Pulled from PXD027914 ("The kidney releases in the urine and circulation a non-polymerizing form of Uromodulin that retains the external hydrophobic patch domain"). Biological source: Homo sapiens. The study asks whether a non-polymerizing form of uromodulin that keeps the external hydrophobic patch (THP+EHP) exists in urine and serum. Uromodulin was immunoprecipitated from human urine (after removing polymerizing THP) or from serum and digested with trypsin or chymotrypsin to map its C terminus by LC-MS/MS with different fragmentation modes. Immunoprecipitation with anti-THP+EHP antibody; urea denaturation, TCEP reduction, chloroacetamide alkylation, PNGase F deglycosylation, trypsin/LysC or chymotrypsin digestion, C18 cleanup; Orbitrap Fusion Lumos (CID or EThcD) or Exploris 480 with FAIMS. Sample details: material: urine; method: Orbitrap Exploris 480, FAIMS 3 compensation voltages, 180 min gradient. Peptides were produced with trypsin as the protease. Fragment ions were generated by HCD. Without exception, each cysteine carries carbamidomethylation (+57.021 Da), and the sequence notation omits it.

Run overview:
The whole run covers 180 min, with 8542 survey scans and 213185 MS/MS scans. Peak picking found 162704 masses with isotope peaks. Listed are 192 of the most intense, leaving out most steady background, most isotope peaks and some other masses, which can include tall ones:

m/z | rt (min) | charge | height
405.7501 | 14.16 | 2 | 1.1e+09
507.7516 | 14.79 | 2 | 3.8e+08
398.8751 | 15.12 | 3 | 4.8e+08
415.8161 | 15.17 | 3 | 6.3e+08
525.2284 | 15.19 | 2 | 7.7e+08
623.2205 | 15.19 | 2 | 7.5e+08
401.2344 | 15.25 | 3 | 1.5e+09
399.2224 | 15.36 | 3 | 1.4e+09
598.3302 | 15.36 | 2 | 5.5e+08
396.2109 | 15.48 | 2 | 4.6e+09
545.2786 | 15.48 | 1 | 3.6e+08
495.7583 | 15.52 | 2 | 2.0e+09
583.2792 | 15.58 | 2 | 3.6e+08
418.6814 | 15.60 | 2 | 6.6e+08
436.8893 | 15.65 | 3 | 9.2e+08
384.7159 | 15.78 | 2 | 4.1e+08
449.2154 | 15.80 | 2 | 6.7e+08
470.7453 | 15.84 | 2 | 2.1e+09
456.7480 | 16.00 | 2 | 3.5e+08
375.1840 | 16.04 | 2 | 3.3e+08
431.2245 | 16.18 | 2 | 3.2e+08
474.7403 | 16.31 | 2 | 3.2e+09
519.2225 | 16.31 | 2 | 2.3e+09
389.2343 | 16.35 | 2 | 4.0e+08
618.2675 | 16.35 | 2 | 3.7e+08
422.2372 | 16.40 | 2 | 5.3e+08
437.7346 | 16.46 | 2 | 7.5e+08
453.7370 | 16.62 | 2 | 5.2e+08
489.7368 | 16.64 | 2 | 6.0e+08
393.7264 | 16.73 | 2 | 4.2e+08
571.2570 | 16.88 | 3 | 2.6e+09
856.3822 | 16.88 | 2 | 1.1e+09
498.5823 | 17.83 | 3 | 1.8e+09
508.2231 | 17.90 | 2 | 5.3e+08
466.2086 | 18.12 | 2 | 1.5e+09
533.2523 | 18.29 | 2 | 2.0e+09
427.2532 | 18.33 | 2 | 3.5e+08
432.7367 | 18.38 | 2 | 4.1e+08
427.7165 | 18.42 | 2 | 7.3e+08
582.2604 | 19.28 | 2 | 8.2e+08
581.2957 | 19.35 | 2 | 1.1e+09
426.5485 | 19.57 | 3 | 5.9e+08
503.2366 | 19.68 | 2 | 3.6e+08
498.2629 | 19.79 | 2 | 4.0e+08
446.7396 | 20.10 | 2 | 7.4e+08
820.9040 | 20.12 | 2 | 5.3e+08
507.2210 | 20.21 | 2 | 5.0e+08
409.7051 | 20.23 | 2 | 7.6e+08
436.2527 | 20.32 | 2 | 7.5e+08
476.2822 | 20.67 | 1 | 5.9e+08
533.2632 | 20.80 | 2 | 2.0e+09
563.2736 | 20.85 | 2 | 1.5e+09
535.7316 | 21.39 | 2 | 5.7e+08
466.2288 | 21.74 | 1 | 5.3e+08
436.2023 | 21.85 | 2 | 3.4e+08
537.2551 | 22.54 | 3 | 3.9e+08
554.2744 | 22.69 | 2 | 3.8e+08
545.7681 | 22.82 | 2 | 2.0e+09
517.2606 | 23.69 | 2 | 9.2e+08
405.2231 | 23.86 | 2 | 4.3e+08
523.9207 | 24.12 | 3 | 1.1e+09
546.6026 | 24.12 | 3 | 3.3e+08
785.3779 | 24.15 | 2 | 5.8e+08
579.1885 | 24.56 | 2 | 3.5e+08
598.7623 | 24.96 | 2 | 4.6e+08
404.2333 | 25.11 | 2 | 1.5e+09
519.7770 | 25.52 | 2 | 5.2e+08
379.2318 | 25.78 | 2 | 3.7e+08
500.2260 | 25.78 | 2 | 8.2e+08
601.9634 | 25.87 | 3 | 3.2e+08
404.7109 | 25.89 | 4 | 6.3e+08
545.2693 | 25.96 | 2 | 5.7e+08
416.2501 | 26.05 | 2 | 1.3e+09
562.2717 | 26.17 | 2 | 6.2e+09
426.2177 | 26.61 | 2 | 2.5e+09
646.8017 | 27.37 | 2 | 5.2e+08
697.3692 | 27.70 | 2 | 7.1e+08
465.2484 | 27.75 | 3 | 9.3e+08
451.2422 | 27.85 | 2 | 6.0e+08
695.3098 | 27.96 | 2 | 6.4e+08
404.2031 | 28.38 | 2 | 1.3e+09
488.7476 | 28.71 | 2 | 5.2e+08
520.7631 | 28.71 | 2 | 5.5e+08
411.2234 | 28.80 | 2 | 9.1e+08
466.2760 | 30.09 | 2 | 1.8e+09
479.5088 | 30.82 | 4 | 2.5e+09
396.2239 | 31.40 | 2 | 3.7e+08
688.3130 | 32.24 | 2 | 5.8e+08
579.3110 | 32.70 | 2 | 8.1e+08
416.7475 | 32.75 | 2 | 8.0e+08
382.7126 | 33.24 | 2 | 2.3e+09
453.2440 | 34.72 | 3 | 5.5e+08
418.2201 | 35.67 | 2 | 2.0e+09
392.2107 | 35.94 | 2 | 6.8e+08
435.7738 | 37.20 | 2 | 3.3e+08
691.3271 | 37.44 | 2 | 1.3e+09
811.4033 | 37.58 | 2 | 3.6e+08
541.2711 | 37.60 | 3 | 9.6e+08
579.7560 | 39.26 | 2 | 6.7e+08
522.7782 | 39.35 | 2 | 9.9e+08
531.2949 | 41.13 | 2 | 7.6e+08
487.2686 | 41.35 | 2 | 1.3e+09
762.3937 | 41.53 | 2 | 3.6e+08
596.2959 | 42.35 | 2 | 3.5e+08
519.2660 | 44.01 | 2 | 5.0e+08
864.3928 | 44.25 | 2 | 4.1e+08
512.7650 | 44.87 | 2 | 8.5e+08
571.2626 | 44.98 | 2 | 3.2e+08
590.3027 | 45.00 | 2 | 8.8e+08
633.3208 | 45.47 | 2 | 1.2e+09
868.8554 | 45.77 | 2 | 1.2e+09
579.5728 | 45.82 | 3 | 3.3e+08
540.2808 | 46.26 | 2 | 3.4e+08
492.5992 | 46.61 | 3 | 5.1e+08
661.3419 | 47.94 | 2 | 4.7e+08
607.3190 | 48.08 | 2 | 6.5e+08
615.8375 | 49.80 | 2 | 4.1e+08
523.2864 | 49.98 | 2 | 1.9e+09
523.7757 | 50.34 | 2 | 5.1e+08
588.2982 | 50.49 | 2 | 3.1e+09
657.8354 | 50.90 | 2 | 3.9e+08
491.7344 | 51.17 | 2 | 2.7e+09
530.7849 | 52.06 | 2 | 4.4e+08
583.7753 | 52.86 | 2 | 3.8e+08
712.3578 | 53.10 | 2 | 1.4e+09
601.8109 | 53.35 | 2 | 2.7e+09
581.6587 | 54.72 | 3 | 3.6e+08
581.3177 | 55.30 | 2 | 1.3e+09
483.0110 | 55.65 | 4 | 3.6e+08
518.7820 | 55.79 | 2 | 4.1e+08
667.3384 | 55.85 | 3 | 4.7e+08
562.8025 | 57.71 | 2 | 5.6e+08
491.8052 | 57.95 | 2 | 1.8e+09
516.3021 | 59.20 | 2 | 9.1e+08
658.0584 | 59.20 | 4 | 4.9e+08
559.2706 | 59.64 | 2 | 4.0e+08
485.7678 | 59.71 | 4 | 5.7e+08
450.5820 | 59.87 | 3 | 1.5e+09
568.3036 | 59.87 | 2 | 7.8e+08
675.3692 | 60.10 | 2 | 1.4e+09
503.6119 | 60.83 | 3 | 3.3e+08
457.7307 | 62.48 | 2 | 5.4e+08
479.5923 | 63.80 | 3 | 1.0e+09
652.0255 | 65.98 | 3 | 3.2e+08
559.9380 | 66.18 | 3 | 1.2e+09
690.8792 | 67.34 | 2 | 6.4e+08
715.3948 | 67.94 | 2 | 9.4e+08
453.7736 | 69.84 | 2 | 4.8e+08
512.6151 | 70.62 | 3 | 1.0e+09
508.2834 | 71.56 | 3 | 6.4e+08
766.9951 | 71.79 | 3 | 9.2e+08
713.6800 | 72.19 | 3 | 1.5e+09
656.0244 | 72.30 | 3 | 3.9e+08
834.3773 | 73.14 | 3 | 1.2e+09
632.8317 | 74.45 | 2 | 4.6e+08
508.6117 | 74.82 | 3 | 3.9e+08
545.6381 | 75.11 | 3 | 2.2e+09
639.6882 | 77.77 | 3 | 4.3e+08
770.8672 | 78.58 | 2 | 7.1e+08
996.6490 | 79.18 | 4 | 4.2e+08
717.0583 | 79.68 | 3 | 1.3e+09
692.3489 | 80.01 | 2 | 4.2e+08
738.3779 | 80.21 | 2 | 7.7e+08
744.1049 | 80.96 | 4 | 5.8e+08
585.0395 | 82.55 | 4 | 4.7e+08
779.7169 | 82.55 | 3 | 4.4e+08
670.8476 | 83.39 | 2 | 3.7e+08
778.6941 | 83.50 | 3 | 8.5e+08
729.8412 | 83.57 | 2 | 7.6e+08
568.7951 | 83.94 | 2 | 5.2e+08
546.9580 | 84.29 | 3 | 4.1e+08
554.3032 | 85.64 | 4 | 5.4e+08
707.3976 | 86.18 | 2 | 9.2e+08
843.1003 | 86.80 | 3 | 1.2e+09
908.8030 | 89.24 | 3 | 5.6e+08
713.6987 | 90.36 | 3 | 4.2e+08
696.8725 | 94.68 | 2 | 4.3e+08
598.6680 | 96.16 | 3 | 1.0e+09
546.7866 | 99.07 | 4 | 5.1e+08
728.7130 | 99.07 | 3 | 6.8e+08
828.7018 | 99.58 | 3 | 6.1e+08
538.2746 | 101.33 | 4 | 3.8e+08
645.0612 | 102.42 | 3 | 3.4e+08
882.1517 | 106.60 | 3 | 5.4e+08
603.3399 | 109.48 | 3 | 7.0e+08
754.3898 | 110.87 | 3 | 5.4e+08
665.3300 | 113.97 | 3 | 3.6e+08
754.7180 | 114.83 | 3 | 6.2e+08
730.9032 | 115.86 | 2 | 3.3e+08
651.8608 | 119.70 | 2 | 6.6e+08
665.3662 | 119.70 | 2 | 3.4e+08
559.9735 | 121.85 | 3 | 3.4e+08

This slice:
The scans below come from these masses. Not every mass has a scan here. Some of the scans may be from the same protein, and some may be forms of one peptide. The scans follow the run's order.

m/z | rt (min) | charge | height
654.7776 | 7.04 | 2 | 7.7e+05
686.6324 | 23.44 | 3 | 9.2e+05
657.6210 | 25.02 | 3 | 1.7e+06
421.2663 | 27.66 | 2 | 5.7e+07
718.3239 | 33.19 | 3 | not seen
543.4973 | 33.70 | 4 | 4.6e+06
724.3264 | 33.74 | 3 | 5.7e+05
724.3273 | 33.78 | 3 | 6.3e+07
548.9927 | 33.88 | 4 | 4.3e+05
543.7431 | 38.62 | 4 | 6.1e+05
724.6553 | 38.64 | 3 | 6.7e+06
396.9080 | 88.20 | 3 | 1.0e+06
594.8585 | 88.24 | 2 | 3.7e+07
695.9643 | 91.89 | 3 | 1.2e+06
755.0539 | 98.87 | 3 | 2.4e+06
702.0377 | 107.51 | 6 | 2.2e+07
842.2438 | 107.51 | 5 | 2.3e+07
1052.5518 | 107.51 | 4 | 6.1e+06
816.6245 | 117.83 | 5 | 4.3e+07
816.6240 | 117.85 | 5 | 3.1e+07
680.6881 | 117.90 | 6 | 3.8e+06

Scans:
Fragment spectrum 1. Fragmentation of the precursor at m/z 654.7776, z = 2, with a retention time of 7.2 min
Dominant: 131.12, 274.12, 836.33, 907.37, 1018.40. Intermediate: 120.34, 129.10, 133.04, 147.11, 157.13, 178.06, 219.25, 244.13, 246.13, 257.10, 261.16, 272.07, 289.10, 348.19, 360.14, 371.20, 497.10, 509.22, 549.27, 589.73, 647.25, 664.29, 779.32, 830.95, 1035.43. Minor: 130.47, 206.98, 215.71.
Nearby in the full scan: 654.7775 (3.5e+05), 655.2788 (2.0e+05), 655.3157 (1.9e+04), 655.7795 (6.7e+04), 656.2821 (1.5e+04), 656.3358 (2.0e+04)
Top hit: LCQAGDDSNSNK
How sure: 0.99
Also possible: none
From: Polymeric immunoglobulin receptor (PIGR, P01833)
Labelled peaks: y(8) = 836.33, y(9) = 907.37, y(10)-17 = 1018.40, b(2) = 274.12, a(2) = 246.13, y(5) = 549.27, y(1)-18 = 129.10, internal CQ = 289.10, y(6) = 664.29, y(3) = 348.19, y(7) = 779.32, y(10) = 1035.43, immonium C(cam) = 133.04, y(2) = 261.16, y(2)-17 = 244.13, y(10)-18^2 = 509.22, y(1) = 147.11

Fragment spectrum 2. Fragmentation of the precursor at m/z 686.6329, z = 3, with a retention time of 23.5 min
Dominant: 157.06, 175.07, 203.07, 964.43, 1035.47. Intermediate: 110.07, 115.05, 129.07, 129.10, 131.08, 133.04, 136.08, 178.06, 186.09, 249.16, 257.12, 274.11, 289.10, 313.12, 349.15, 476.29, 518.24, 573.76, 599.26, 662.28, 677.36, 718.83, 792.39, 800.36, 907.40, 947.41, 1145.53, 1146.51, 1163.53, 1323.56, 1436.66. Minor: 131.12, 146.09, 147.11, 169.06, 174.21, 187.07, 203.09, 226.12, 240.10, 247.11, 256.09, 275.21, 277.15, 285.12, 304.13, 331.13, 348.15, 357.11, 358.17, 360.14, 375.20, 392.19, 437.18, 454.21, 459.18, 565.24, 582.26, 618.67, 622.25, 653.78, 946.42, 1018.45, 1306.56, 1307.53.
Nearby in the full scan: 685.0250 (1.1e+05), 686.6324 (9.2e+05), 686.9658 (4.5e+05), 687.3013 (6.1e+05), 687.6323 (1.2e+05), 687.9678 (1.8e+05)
Top hit: SDAGQYLCQAGDDSNSNKK
How sure: 0.99
Also possible: none
From: Polymeric immunoglobulin receptor (PIGR, P01833)
Labelled peaks: b(2) = 203.07, y(9) = 964.43, y(10) = 1035.47, a(2) = 175.07, internal GQ = 186.09, immonium C(cam) = 133.04, internal CQ = 289.10, y(12) = 1323.56, y(1)-18 = 129.10, y(12)^2 = 662.28, y(6) = 677.36, internal GQY = 349.15, y(11)-17 = 1146.51, internal AGQ = 257.12, immonium Y = 136.08, y(7) = 792.39, b(3) = 274.11, y(11) = 1163.53, y(14)^2 = 800.36, y(4) = 476.29, y(11)-17^2 = 573.76, y(13) = 1436.66, b(4)-18 = 313.12, internal AG = 129.07, y(8) = 907.40, y(11)-18 = 1145.53, y(13)^2 = 718.83, y(10)^2 = 518.24, internal YL-28 = 249.16, y(9)-17 = 947.41, y(12)-17^2 = 653.78, b(4) = 331.13, y(10)-17 = 1018.45, y(1) = 147.11, y(9)-18 = 946.42, b(5) = 459.18, internal CQA = 360.14, internal YL = 277.15, b(3)-18 = 256.09, internal DA = 187.07, internal YLC = 437.18, b(6) = 622.25, internal QYLC = 565.24, y(8)^2 = 454.21, y(11)^2 = 582.26, y(2) = 275.21

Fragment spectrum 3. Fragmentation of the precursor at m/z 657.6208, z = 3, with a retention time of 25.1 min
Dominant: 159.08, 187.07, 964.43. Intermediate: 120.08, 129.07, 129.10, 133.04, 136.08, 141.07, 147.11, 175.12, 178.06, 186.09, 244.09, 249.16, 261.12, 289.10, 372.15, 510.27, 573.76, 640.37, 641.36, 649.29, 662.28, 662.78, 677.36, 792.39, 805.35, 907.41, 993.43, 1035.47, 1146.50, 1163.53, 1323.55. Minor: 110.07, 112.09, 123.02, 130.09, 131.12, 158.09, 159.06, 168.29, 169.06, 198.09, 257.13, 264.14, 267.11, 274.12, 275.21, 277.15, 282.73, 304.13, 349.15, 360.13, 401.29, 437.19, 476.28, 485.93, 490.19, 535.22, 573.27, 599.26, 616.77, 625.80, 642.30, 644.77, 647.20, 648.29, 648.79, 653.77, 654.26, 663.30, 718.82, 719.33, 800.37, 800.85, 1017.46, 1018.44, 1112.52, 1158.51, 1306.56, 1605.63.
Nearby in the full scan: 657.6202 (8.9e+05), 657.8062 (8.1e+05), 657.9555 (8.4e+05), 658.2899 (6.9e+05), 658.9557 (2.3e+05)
Compared with scan 2, the neutral mass is about 87.04 Da lighter. Shared peaks include scan 2's y(7), y(8), y(9), y(10), y(11), y(12), y(12)^2 and y(13)^2. Shifted by that mass: that scan's b(3) to 187.07 (b(2) here), b(4) to 244.09 (b(3) here), b(5) to 372.15 (b(4) here), b(6) to 535.22 (b(5) here).
Top hit: DAGQYLCQAGDDSNSNKK
How sure: 0.99
Also possible: none
From: Polymeric immunoglobulin receptor (PIGR, P01833)
Labelled peaks: a(2) = 159.08, y(9) = 964.43, b(2) = 187.07, y(10) = 1035.47, internal GQ = 186.09, immonium C(cam) = 133.04, immonium Y = 136.08, internal CQ = 289.10, y(6) = 677.36, y(12)^2 = 662.28, y(7) = 792.39, y(12) = 1323.55, b(4) = 372.15, y(1) = 147.11, y(8) = 907.41, y(11)-17 = 1146.50, internal YL-28 = 249.16, y(1)-18 = 129.10, b(3) = 244.09, y(11)-17^2 = 573.76, internal AG = 129.07, y(11) = 1163.53, b(2)-18 = 169.06, internal GQY = 349.15, internal CQA = 360.13, y(13)^2 isotope = 719.33, y(12)-17^2 = 653.77, internal YL = 277.15, y(10)-17 = 1018.44, y(2) = 275.21, b(6) = 648.29, internal LC = 274.12, y(10)-18 = 1017.46, y(13)^2 = 718.82, y(1)-17 = 130.09, b(5) = 535.22, internal GQ-28 = 158.09, y(4) = 476.28

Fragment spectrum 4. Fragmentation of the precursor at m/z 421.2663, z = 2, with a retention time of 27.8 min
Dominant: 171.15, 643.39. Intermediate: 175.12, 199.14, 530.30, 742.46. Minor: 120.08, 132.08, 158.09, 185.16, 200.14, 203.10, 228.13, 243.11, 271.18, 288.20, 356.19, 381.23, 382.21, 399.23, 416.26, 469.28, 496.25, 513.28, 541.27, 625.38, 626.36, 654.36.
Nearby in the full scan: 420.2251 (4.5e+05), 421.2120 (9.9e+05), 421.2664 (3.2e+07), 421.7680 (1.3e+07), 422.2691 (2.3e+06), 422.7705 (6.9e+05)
Top hit: VVINQLR
How sure: 0.99
Also possible: none
From: Polymeric immunoglobulin receptor (PIGR, P01833) (or a close relative)
Labelled peaks: y(5) = 643.39, a(2) = 171.15, y(4) = 530.30, y(6) = 742.46, b(2) = 199.14, y(1) = 175.12, internal INQ = 356.19, y(4)-17 = 513.28, y(3) = 416.26, internal NQ = 243.11, y(5)-17 = 626.36, y(2) = 288.20, y(1)-17 = 158.09, y(3)-17 = 399.23, internal IN = 228.13, y(2)-17 = 271.18, b(2) isotope = 200.14, internal INQL = 469.28

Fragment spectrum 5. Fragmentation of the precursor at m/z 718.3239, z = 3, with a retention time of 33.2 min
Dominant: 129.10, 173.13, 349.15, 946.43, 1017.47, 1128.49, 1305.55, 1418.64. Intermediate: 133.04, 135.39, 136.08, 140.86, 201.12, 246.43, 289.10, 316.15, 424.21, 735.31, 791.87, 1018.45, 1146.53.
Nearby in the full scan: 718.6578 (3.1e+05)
Top hit: LSDAGQYLCQAGDDSNS(-h2o)NKK
How sure: 0.10
Also possible: LSDAGQYLCQAGDDS(-h2o)NSNKK (0.10); LSDAGQYLCQAGD(-h2o)DSNSNKK (0.10); LSDAGQYLCQAGDD(-h2o)SNSNKK (0.10)
From: Polymeric immunoglobulin receptor (PIGR, P01833), if the peptide is right
Labelled peaks (top candidate): y(9) = 946.43, y(10) = 1017.47, y(12) = 1305.55, y(1)-18 = 129.10, a(2) = 173.13, y(11)-17 = 1128.49, y(13) = 1418.64, internal GQY = 349.15, b(2) = 201.12, immonium Y = 136.08, internal CQ = 289.10, b(3) = 316.15, immonium C(cam) = 133.04

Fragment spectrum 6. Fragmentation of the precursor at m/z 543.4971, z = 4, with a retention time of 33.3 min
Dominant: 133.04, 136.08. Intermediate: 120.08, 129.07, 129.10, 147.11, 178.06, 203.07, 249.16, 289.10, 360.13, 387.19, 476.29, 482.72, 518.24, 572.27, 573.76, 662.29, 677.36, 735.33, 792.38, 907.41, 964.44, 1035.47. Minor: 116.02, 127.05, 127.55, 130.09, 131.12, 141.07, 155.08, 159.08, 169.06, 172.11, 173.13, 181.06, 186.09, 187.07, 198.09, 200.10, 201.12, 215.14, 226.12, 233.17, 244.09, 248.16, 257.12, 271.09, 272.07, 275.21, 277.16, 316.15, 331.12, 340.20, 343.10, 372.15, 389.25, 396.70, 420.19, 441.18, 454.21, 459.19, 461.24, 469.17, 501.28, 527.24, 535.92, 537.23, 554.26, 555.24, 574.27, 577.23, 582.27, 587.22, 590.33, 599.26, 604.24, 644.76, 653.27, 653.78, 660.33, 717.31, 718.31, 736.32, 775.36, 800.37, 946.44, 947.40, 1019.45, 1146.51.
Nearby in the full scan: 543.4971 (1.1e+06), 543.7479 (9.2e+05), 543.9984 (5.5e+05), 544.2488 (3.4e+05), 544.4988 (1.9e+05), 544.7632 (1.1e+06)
Against scan 2, the neutral mass is about 113.08 Da heavier. The peaks in common include that scan's y(8), y(8)^2, y(9), y(10), y(10)^2, y(11)^2, y(12)^2 and y(14)^2. Shifted by that mass: that scan's b(2) to 316.15 (b(3) here), b(3) to 387.19 (b(4) here), b(5) to 572.27 (b(6) here), b(6) to 735.33 (b(7) here).
Top hit: LSDAGQYLCQAGDDSNSNKK
How sure: 0.99
Also possible: none
From: Polymeric immunoglobulin receptor (PIGR, P01833)
Labelled peaks: immonium Y = 136.08, immonium C(cam) = 133.04, y(10) = 1035.47, y(9) = 964.44, y(1)-18 = 129.10, y(11)-17^2 = 573.76, internal CQ = 289.10, y(6) = 677.36, y(9)^2 = 482.72, y(12)^2 = 662.29, b(6) = 572.27, b(7) = 735.33, y(7) = 792.38, y(1) = 147.11, internal AG = 129.07, y(4) = 476.29, internal CQA = 360.13, y(8) = 907.41, y(10)^2 = 518.24, internal SD = 203.07, b(4) = 387.19, internal YL-28 = 249.16, b(2) = 201.12, internal GQ = 186.09, b(3) = 316.15, y(1)-17 = 130.09, y(12)-17^2 = 653.78, internal DA = 187.07, y(7)-17 = 775.36, b(7)-17 = 718.31, y(11)-17 = 1146.51, a(2) = 173.13, internal DA-28 = 159.08, internal AGQ = 257.12, y(3) = 389.25, b(6)-18 = 554.26, y(11)^2 = 582.27, y(6)-17 = 660.33, y(2) = 275.21, y(8)^2 = 454.21, y(9)-18 = 946.44, internal DAG = 244.09, y(5) = 590.33, b(7)-18 = 717.31, internal QA-28 = 172.11, b(6)-17 = 555.24, y(9)-17 = 947.40, internal QA = 200.10, internal YL = 277.16, y(12)-18^2 = 653.27, internal AGQY = 420.19, y(7)^2 = 396.70, y(14)^2 = 800.37, internal DAGQ = 372.15

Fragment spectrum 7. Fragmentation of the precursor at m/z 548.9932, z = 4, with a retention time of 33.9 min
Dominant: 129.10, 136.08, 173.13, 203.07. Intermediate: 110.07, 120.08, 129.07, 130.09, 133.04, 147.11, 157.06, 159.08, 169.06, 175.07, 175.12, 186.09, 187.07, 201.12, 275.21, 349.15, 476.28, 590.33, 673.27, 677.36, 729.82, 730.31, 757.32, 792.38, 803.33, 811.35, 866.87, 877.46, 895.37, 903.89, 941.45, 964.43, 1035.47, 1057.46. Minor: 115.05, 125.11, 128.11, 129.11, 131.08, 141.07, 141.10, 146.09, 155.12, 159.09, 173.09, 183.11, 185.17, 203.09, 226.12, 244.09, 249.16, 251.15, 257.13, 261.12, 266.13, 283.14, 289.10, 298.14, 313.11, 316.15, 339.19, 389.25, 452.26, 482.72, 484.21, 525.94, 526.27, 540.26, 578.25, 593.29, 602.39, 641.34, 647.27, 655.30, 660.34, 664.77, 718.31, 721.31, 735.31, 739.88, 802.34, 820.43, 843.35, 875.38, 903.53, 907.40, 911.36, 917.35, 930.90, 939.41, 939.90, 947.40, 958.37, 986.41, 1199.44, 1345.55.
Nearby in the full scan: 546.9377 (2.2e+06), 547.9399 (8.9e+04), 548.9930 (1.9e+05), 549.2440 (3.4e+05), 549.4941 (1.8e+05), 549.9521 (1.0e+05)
Top hit: unassigned

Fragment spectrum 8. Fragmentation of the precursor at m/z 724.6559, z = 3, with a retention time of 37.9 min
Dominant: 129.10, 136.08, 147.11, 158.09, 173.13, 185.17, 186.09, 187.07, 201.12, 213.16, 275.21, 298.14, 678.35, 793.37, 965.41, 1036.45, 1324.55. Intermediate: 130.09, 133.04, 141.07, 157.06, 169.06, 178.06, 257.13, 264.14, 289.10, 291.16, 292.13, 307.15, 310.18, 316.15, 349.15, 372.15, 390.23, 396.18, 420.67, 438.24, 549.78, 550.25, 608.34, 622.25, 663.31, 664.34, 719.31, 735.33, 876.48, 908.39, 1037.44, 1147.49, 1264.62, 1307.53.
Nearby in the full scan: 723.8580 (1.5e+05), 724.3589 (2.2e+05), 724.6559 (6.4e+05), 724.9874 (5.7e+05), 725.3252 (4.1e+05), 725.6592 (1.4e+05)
Compared with scan 6, this peptide measures about 0.99 Da heavier. Shared peaks include scan 6's b(2), b(3), b(7), y(1) and y(2). Shifted by that mass: scan 6's y(3) to 390.23, y(6) to 678.35, y(7) to 793.37, y(8) to 908.39, y(9) to 965.41.
Top hit: LSDAGQYLCQAGDDSNSN(deam)KK
How sure: 0.95
Also possible: none
From: Polymeric immunoglobulin receptor (PIGR, P01833)
Labelled peaks: y(9) = 965.41, internal GQ = 186.09, a(2) = 173.13, y(2) = 275.21, y(10) = 1036.45, internal GQ-28 = 158.09, y(1)-18 = 129.10, immonium Y = 136.08, b(3)-18 = 298.14, y(12) = 1324.55, b(2) = 201.12, y(1) = 147.11, internal DA = 187.07, y(7) = 793.37, y(6) = 678.35, internal CQ = 289.10, y(11)-17 = 1147.49, internal AGQ = 257.13, b(3) = 316.15, internal GQY = 349.15, immonium C(cam) = 133.04, b(7) = 735.33, y(3) = 390.23, y(8) = 908.39, y(12)-17 = 1307.53, internal DAGQ = 372.15, y(13)^2 = 719.31, internal QY = 292.13, y(1)-17 = 130.09, internal QY-28 = 264.14

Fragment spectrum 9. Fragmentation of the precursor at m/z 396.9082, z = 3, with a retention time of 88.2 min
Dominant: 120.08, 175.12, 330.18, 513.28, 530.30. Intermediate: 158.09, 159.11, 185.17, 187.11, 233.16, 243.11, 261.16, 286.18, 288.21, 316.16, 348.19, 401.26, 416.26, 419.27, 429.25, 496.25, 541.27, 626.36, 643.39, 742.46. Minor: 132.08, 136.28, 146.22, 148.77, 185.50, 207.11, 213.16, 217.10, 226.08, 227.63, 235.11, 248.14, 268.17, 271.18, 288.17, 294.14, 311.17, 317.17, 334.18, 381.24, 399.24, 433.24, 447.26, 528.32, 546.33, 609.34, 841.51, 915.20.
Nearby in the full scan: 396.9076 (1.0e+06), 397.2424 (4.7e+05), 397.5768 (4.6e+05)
Relative to scan 4, this peptide measures about 347.18 Da heavier. Shared peaks include that scan's y(1), y(2), y(3), y(4), y(5) and y(6). Shifted by that mass: scan 4's b(2) to 546.33 (b(5) here).
Top hit: LFSVVINQLR
How sure: 0.99
Also possible: none
From: Polymeric immunoglobulin receptor (PIGR, P01833)
Labelled peaks: y(4) = 530.30, b(3)-18 = 330.18, immonium F = 120.08, y(4)-17 = 513.28, y(1) = 175.12, a(2) = 233.16, y(5) = 643.39, b(4)-18 = 429.25, internal SV-28 = 159.11, b(2) = 261.16, b(3) = 348.19, y(3) = 416.26, y(2) = 288.21, internal FSV-18 = 316.16, y(5)-17 = 626.36, internal SV = 187.11, y(6) = 742.46, internal SVV = 286.18, internal NQ = 243.11, a(4) = 419.27, internal VI-28 = 185.17, y(1)-17 = 158.09, internal VI = 213.16, y(3)-17 = 399.24, internal FS-18 = 217.10, y(2)-17 = 271.18, internal SVV-18 = 268.17, internal FS = 235.11, b(4) = 447.26, b(5)-18 = 528.32, internal FSVV = 433.24, b(5) = 546.33, internal FS-28 = 207.11, internal FSV = 334.18

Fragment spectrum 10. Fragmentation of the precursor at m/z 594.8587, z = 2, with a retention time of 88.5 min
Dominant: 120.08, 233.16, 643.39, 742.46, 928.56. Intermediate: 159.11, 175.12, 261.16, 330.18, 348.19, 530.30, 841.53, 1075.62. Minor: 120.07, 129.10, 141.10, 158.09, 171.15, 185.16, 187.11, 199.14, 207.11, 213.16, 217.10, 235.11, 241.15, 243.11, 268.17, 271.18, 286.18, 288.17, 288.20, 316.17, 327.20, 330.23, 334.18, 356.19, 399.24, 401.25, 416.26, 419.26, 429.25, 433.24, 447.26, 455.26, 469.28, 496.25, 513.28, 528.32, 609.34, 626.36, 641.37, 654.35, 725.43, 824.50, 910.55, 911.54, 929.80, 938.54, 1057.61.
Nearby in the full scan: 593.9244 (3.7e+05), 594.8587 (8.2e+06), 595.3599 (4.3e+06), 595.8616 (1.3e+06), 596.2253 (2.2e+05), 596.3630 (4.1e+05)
Same neutral mass as scan 9, in a different charge state and at about the same time. Shared peaks include scan 9's b(3), b(4), y(1), y(2), y(3), y(4), y(5) and y(6).
Top hit: LFSVVINQLR
How sure: 0.99
Also possible: none
From: Polymeric immunoglobulin receptor (PIGR, P01833)
Labelled peaks: y(8) = 928.56, immonium F = 120.08, y(6) = 742.46, a(2) = 233.16, y(5) = 643.39, b(3)-18 = 330.18, b(2) = 261.16, y(4) = 530.30, y(7) = 841.53, y(1) = 175.12, internal SV-28 = 159.11, b(3) = 348.19, y(9) = 1075.62, internal SVV = 286.18, b(4)-18 = 429.25, internal SV = 187.11, y(4)-17 = 513.28, internal INQ = 356.19, internal FSV-18 = 316.17, internal FS = 235.11, internal NQ = 243.11, y(2) = 288.20, y(3) = 416.26, y(5)-17 = 626.36, internal VI-28 = 185.16, internal VI = 213.16, y(1)-17 = 158.09, internal FS-18 = 217.10, internal FSV = 334.18, y(8)-18 = 910.55, internal SVV-18 = 268.17, internal VV-28 = 171.15, y(2)-17 = 271.18, internal FS-28 = 207.11, a(4) = 419.26, y(9)-18 = 1057.61, y(6)-17 = 725.43, b(4) = 447.26, internal VV = 199.14, internal VINQ = 455.26, internal INQL = 469.28, internal FSVV = 433.24, y(7)-17 = 824.50, b(5)-18 = 528.32, internal VIN = 327.20

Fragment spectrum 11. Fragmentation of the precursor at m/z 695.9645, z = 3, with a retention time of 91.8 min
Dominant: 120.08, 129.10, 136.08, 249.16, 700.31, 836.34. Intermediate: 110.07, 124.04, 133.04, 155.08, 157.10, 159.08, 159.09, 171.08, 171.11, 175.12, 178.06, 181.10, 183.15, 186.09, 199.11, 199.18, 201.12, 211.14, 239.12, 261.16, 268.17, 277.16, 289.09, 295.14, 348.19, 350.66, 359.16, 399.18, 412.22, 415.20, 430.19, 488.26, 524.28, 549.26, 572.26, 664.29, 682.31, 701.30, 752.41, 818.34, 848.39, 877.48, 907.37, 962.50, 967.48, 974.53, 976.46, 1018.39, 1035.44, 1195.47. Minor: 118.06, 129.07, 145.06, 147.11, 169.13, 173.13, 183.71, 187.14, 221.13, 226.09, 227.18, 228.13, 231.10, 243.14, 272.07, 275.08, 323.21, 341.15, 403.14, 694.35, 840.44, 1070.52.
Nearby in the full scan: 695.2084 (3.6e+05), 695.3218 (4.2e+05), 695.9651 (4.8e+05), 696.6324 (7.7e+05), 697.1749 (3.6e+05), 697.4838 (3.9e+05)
Against scan 1, this peptide measures about 777.33 Da heavier. The peaks in common include that scan's y(1), y(2), y(3), y(5), y(6), y(8), y(9) and y(10).
Top hit: (carb)-LSDAGQYLCQAGDDSNSNK
How sure: 0.85
Also possible: none
From: Polymeric immunoglobulin receptor (PIGR, P01833)
Labelled peaks: a(1) = 129.10, immonium Y = 136.08, y(8) = 836.34, b(1) = 157.10, y(9) = 907.37, immonium C(cam) = 133.04, y(5) = 549.26, y(11) = 1195.47, y(2) = 261.16, y(6) = 664.29, y(3) = 348.19, y(8)-18 = 818.34, y(10) = 1035.44, b(3) = 359.16, b(4) = 430.19, y(10)-17 = 1018.39, y(1) = 147.11, b(3)-18 = 341.15

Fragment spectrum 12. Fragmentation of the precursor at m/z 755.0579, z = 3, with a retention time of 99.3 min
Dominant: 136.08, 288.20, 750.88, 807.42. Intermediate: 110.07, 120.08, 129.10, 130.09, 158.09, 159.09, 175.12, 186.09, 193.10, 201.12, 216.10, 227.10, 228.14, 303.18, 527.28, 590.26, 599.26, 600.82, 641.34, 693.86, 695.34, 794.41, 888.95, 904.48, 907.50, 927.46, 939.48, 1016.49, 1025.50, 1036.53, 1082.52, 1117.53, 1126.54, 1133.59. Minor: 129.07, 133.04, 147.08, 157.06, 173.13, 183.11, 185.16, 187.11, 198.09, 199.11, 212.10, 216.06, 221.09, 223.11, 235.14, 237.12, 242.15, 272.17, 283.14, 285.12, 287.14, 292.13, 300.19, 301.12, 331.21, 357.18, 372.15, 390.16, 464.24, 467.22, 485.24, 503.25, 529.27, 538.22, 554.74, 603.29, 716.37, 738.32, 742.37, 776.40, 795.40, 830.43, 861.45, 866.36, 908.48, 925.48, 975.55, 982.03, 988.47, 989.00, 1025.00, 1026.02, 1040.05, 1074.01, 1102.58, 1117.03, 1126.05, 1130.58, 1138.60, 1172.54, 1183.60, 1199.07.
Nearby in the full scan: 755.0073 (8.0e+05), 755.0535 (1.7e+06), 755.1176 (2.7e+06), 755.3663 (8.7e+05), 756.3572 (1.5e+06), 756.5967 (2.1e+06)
Top hit: NADLQVLKPEPELVYEDLR + a sodium ion in place of a proton (+21.982 Da) (site open)
How sure: 0.90
Also possible: none
From: Polymeric immunoglobulin receptor (PIGR, P01833)
Labelled peaks: immonium Y = 136.08, y(2) = 288.20, b(6) = 641.34, b(2) = 186.09, y(1) = 175.12, y(9) = 1133.59, y(5) = 695.34, y(8) = 1036.53, a(2) = 158.09, y(7) = 907.50, y(6) = 794.41, b(10) = 1130.58, b(3) = 301.12, y(14)^2 = 861.45, y(16)^2 = 982.03, y(6)-18 = 776.40, y(15)^2 = 925.48, b(17)^2 = 988.47, internal DLQ = 357.18

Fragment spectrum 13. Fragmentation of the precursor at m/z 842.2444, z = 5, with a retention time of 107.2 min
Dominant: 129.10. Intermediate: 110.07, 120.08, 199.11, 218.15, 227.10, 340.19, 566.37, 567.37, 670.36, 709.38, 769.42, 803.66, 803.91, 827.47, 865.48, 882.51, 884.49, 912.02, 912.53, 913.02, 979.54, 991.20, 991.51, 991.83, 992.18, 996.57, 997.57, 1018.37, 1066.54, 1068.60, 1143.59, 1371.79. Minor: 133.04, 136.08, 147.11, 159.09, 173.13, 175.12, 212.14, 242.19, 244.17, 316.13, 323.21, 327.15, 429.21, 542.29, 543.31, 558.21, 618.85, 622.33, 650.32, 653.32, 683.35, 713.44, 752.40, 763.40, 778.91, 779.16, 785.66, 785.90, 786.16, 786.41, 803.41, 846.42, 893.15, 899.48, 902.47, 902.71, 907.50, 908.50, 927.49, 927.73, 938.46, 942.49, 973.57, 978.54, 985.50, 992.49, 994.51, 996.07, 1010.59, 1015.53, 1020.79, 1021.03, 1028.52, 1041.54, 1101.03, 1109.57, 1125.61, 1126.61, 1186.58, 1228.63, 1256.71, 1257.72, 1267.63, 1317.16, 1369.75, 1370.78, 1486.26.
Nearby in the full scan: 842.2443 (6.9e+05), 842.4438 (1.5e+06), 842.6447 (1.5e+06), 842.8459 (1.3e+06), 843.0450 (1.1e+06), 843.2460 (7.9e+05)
Top hit: KNADLQVLKPEPELVYEDLRGSVTFHCALGPEVANVAK
How sure: 0.90
Also possible: none
From: Polymeric immunoglobulin receptor (PIGR, P01833)
Labelled peaks: y(1)-18 = 129.10, y(9) = 884.49, immonium H = 110.07, b(8) = 882.51, y(8) = 827.47, b(7) = 769.42, immonium F = 120.08, y(10) = 997.57, y(29)^3 = 1066.54, y(11) = 1068.60, internal PEL = 340.19, y(20)^3 = 709.38, y(10)-18 = 979.54, b(6) = 670.36, y(2) = 218.15, b(23)^3 = 865.48, y(12) = 1228.63, b(4) = 429.21, b(9) = 1010.59, y(13)^2 = 683.35, immonium C(cam) = 133.04, b(7)-17 = 752.40, y(1) = 147.11, b(5) = 542.29, immonium Y = 136.08, b(18)^2 = 1041.54, b(11)^2 = 618.85, b(6)-17 = 653.32, y(27)^2 = 1486.26

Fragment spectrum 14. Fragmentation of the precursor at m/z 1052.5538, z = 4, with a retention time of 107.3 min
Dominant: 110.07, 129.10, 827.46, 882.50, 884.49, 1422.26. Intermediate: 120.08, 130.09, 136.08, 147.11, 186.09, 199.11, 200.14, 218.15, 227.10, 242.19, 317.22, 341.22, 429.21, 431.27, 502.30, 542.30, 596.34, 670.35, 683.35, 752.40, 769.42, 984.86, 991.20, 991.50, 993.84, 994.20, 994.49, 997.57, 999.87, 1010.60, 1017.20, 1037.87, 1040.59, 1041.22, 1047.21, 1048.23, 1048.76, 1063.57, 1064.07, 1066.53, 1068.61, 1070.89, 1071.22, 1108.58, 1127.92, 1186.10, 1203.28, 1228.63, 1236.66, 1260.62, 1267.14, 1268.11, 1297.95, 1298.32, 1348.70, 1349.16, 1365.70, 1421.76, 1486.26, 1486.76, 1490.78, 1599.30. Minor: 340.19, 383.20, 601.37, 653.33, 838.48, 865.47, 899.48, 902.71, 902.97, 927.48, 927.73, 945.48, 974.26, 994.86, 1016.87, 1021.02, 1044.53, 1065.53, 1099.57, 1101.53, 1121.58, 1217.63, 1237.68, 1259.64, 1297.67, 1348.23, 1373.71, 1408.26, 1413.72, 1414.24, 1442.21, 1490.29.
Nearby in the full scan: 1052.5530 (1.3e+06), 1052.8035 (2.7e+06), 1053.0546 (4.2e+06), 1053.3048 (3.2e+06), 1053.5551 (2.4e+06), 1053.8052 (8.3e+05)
Same neutral mass as scan 13, in a different charge state and at about the same time. The peaks in common include that scan's y(8), y(9), y(10), y(11), y(12), y(13)^2, y(27)^2 and y(29)^3.
Top hit: KNADLQVLKPEPELVYEDLRGSVTFHCALGPEVANVAK
How sure: 0.99
Also possible: none
From: Polymeric immunoglobulin receptor (PIGR, P01833)
Labelled peaks: y(1)-18 = 129.10, y(9) = 884.49, immonium H = 110.07, b(25)^2 isotope = 1422.26, b(8) = 882.50, y(8) = 827.46, b(9) = 1010.60, y(11) = 1068.61, b(28)^3 isotope = 1071.22, y(2) = 218.15, y(10) = 997.57, b(7) = 769.42, y(27)^2 isotope = 1486.76, y(12) = 1228.63, b(25)^2 = 1421.76, b(4) = 429.21, internal LQV = 341.22, y(29)^3 = 1066.53, y(1) = 147.11, internal PE = 227.10, y(29)^2 = 1599.30, b(6) = 670.35, b(5) = 542.30, y(5) = 502.30, y(20)^2 isotope = 1064.07, b(28)^3 = 1070.89, y(4) = 431.27, b(27)^3 = 1047.21, immonium F = 120.08, y(13)^2 = 683.35, y(27)^2 = 1486.26, b(7)-17 = 752.40, b(29)^3 = 1108.58, internal PE-28 = 199.11, y(1)-17 = 130.09, y(3) = 317.22, y(23)^2 = 1267.14, y(20)^2 = 1063.57, internal NA = 186.09, y(13) = 1365.70, y(2)-18 = 200.14, immonium Y = 136.08, internal LK = 242.19, b(35)^3 = 1297.67, y(6) = 601.37, b(6)-17 = 653.33, y(35)^4 = 974.26, b(26)^2 = 1490.29, b(23)^3 = 865.47, b(34)^3 = 1259.64, internal PEL = 340.19, internal GPEV = 383.20, b(24)^2 = 1348.23

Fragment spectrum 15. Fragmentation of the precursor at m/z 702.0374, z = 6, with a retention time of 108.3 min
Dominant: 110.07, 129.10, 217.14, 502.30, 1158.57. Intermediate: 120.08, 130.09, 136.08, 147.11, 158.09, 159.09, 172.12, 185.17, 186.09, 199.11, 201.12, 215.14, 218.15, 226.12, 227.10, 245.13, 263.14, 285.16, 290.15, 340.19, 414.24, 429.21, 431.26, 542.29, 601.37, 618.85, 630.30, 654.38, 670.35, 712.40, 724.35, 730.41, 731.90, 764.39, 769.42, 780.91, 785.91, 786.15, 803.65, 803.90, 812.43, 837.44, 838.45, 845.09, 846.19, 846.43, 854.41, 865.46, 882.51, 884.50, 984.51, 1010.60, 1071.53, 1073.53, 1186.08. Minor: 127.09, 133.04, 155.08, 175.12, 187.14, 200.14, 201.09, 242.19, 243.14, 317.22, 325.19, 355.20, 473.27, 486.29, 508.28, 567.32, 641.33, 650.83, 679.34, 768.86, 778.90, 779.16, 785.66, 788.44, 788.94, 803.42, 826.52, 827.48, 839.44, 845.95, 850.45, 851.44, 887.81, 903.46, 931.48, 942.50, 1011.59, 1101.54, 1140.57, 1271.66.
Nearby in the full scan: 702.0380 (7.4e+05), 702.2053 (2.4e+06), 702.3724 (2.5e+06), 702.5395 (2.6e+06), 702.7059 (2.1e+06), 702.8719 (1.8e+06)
The same neutral mass as scan 13, at another charge. The peaks in common include that scan's b(6), b(7), b(8), b(9), b(11)^2, b(23)^3, y(1) and y(2).
Top hit: KNADLQVLKPEPELVYEDLRGSVTFHCALGPEVANVAK
How sure: 0.99
Also possible: none
From: Polymeric immunoglobulin receptor (PIGR, P01833)
Labelled peaks: y(1)-18 = 129.10, immonium H = 110.07, y(5) = 502.30, y(6) = 601.37, immonium F = 120.08, immonium Y = 136.08, b(8) = 882.51, y(2)-17 = 201.12, y(2) = 218.15, internal VAN = 285.16, b(7) = 769.42, y(4) = 431.26, b(13)^2 = 731.90, y(1) = 147.11, b(11)^2 = 618.85, y(8)^2 = 414.24, b(6) = 670.35, b(2)-17 = 226.12, b(4) = 429.21, b(9) = 1010.60, y(7) = 730.41, b(5)-17^2 = 263.14, y(7)-18 = 712.40, b(23)^3 = 865.46, y(1)-17 = 130.09, b(5) = 542.29, internal PEL = 340.19, y(23)^3 = 845.09, b(14)^2 isotope = 788.94, y(5)-17^2 = 243.14, b(14)^2 = 788.44, immonium C(cam) = 133.04, internal KPE = 355.20, y(3) = 317.22, y(2)-18 = 200.14
Apparently also in the isolation window: MLSSFLSEDVFK (2+), giving b(2) = 245.13, y(4) = 508.28, y(6) = 724.35, y(7) = 837.44, y(8) = 984.51, y(9) = 1071.53, y(10) = 1158.57, y(11) = 1271.66

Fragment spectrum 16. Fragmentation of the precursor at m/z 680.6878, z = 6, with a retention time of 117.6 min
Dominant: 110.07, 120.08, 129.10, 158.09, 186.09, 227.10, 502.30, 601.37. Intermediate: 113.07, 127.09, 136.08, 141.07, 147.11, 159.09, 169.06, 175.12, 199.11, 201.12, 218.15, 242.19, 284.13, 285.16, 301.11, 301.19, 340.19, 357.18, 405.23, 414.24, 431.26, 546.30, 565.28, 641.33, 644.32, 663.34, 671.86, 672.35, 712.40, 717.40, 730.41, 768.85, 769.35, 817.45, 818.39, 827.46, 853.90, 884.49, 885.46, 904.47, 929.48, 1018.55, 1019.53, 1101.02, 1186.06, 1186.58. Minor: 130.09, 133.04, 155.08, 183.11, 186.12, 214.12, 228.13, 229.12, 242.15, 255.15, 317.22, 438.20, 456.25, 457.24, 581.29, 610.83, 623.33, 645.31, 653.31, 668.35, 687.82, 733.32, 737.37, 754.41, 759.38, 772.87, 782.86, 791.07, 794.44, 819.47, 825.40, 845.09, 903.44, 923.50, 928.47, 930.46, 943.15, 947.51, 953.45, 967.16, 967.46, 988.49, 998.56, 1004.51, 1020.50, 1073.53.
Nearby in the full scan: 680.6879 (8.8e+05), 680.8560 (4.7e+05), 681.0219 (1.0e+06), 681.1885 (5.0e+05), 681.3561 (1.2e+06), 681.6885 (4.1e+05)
Relative to scan 15, the neutral mass is about 128.10 Da lighter. Recurring here: scan 15's y(2), y(3), y(4), y(5), y(6), y(7), y(8)^2 and y(23)^3. Moved by the same mass: scan 15's b(4) to 301.11 (b(3) here), b(7) to 641.33 (b(6) here), b(8) to 754.41 (b(7) here).
Top hit: NADLQVLKPEPELVYEDLRGSVTFHCALGPEVANVAK
How sure: 0.90
Also possible: none
From: Polymeric immunoglobulin receptor (PIGR, P01833)
Labelled peaks: y(1)-18 = 129.10, b(2) = 186.09, y(5) = 502.30, a(2) = 158.09, y(6) = 601.37, immonium H = 110.07, immonium F = 120.08, internal PE = 227.10, b(3) = 301.11, y(2) = 218.15, y(7) = 730.41, y(4) = 431.26, y(2)-17 = 201.12, internal PE-28 = 199.11, immonium Y = 136.08, internal VAN = 285.16, y(1) = 147.11, y(8)^2 = 414.24, internal LK = 242.19, b(2)-17 = 169.06, y(9) = 884.49, y(7)-18 = 712.40, internal DLQ = 357.18, y(8) = 827.46, b(6) = 641.33, internal PEL = 340.19, y(6)^2 = 301.19, y(8)-18^2 = 405.23, internal GP-28 = 127.09, internal GPE = 284.13, b(26)^3 = 1004.51, y(3) = 317.22, internal QV = 228.13, y(23)^3 = 845.09, internal NV-28 = 186.12, internal NV = 214.12, internal GP = 155.08, internal DLQV = 456.25, b(7) = 754.41, immonium C(cam) = 133.04, internal DL = 229.12, y(1)-17 = 130.09, internal LQ = 242.15

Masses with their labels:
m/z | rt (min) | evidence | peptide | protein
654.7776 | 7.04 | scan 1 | LCQAGDDSNSNK | PIGR
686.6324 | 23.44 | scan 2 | SDAGQYLCQAGDDSNSNKK | PIGR
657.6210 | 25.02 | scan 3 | DAGQYLCQAGDDSNSNKK | PIGR
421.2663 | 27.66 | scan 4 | VVINQLR | PIGR (or a close relative)
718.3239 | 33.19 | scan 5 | LSDAGQYLCQAGDDSNS(-h2o)NKK (only a guess) | PIGR, if the peptide is right
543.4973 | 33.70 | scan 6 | LSDAGQYLCQAGDDSNSNKK | PIGR
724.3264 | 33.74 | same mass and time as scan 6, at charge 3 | LSDAGQYLCQAGDDSNSNKK | PIGR
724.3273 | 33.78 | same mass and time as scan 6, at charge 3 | LSDAGQYLCQAGDDSNSNKK | PIGR
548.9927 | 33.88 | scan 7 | not assigned | -
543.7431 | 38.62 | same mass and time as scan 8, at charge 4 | LSDAGQYLCQAGDDSNSN(deam)KK | PIGR
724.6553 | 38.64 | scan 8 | LSDAGQYLCQAGDDSNSN(deam)KK | PIGR
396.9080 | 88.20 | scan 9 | LFSVVINQLR | PIGR
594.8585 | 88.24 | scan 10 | LFSVVINQLR | PIGR
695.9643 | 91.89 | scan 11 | (carb)-LSDAGQYLCQAGDDSNSNK | PIGR
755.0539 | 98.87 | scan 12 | NADLQVLKPEPELVYEDLR and a sodium ion in place of a proton (+21.982 Da), position not fixed by the fragments | PIGR
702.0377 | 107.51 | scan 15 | KNADLQVLKPEPELVYEDLRGSVTFHCALGPEVANVAK | PIGR
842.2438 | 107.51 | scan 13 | KNADLQVLKPEPELVYEDLRGSVTFHCALGPEVANVAK | PIGR
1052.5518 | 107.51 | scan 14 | KNADLQVLKPEPELVYEDLRGSVTFHCALGPEVANVAK | PIGR
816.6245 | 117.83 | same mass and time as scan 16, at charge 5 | NADLQVLKPEPELVYEDLRGSVTFHCALGPEVANVAK | PIGR
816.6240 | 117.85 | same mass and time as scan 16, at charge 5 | NADLQVLKPEPELVYEDLRGSVTFHCALGPEVANVAK | PIGR
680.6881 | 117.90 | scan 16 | NADLQVLKPEPELVYEDLRGSVTFHCALGPEVANVAK | PIGR

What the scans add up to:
- Scans 1, 2, 3, 4, 6, 8, 9, 10, 11, 12, 13, 14, 15 and 16: 10 peptides of Polymeric immunoglobulin receptor (PIGR, P01833). These scans cover residues 202-268 of its 764 residues. 1 of the peptides could also come from a close relative. Scan 5 may belong here too.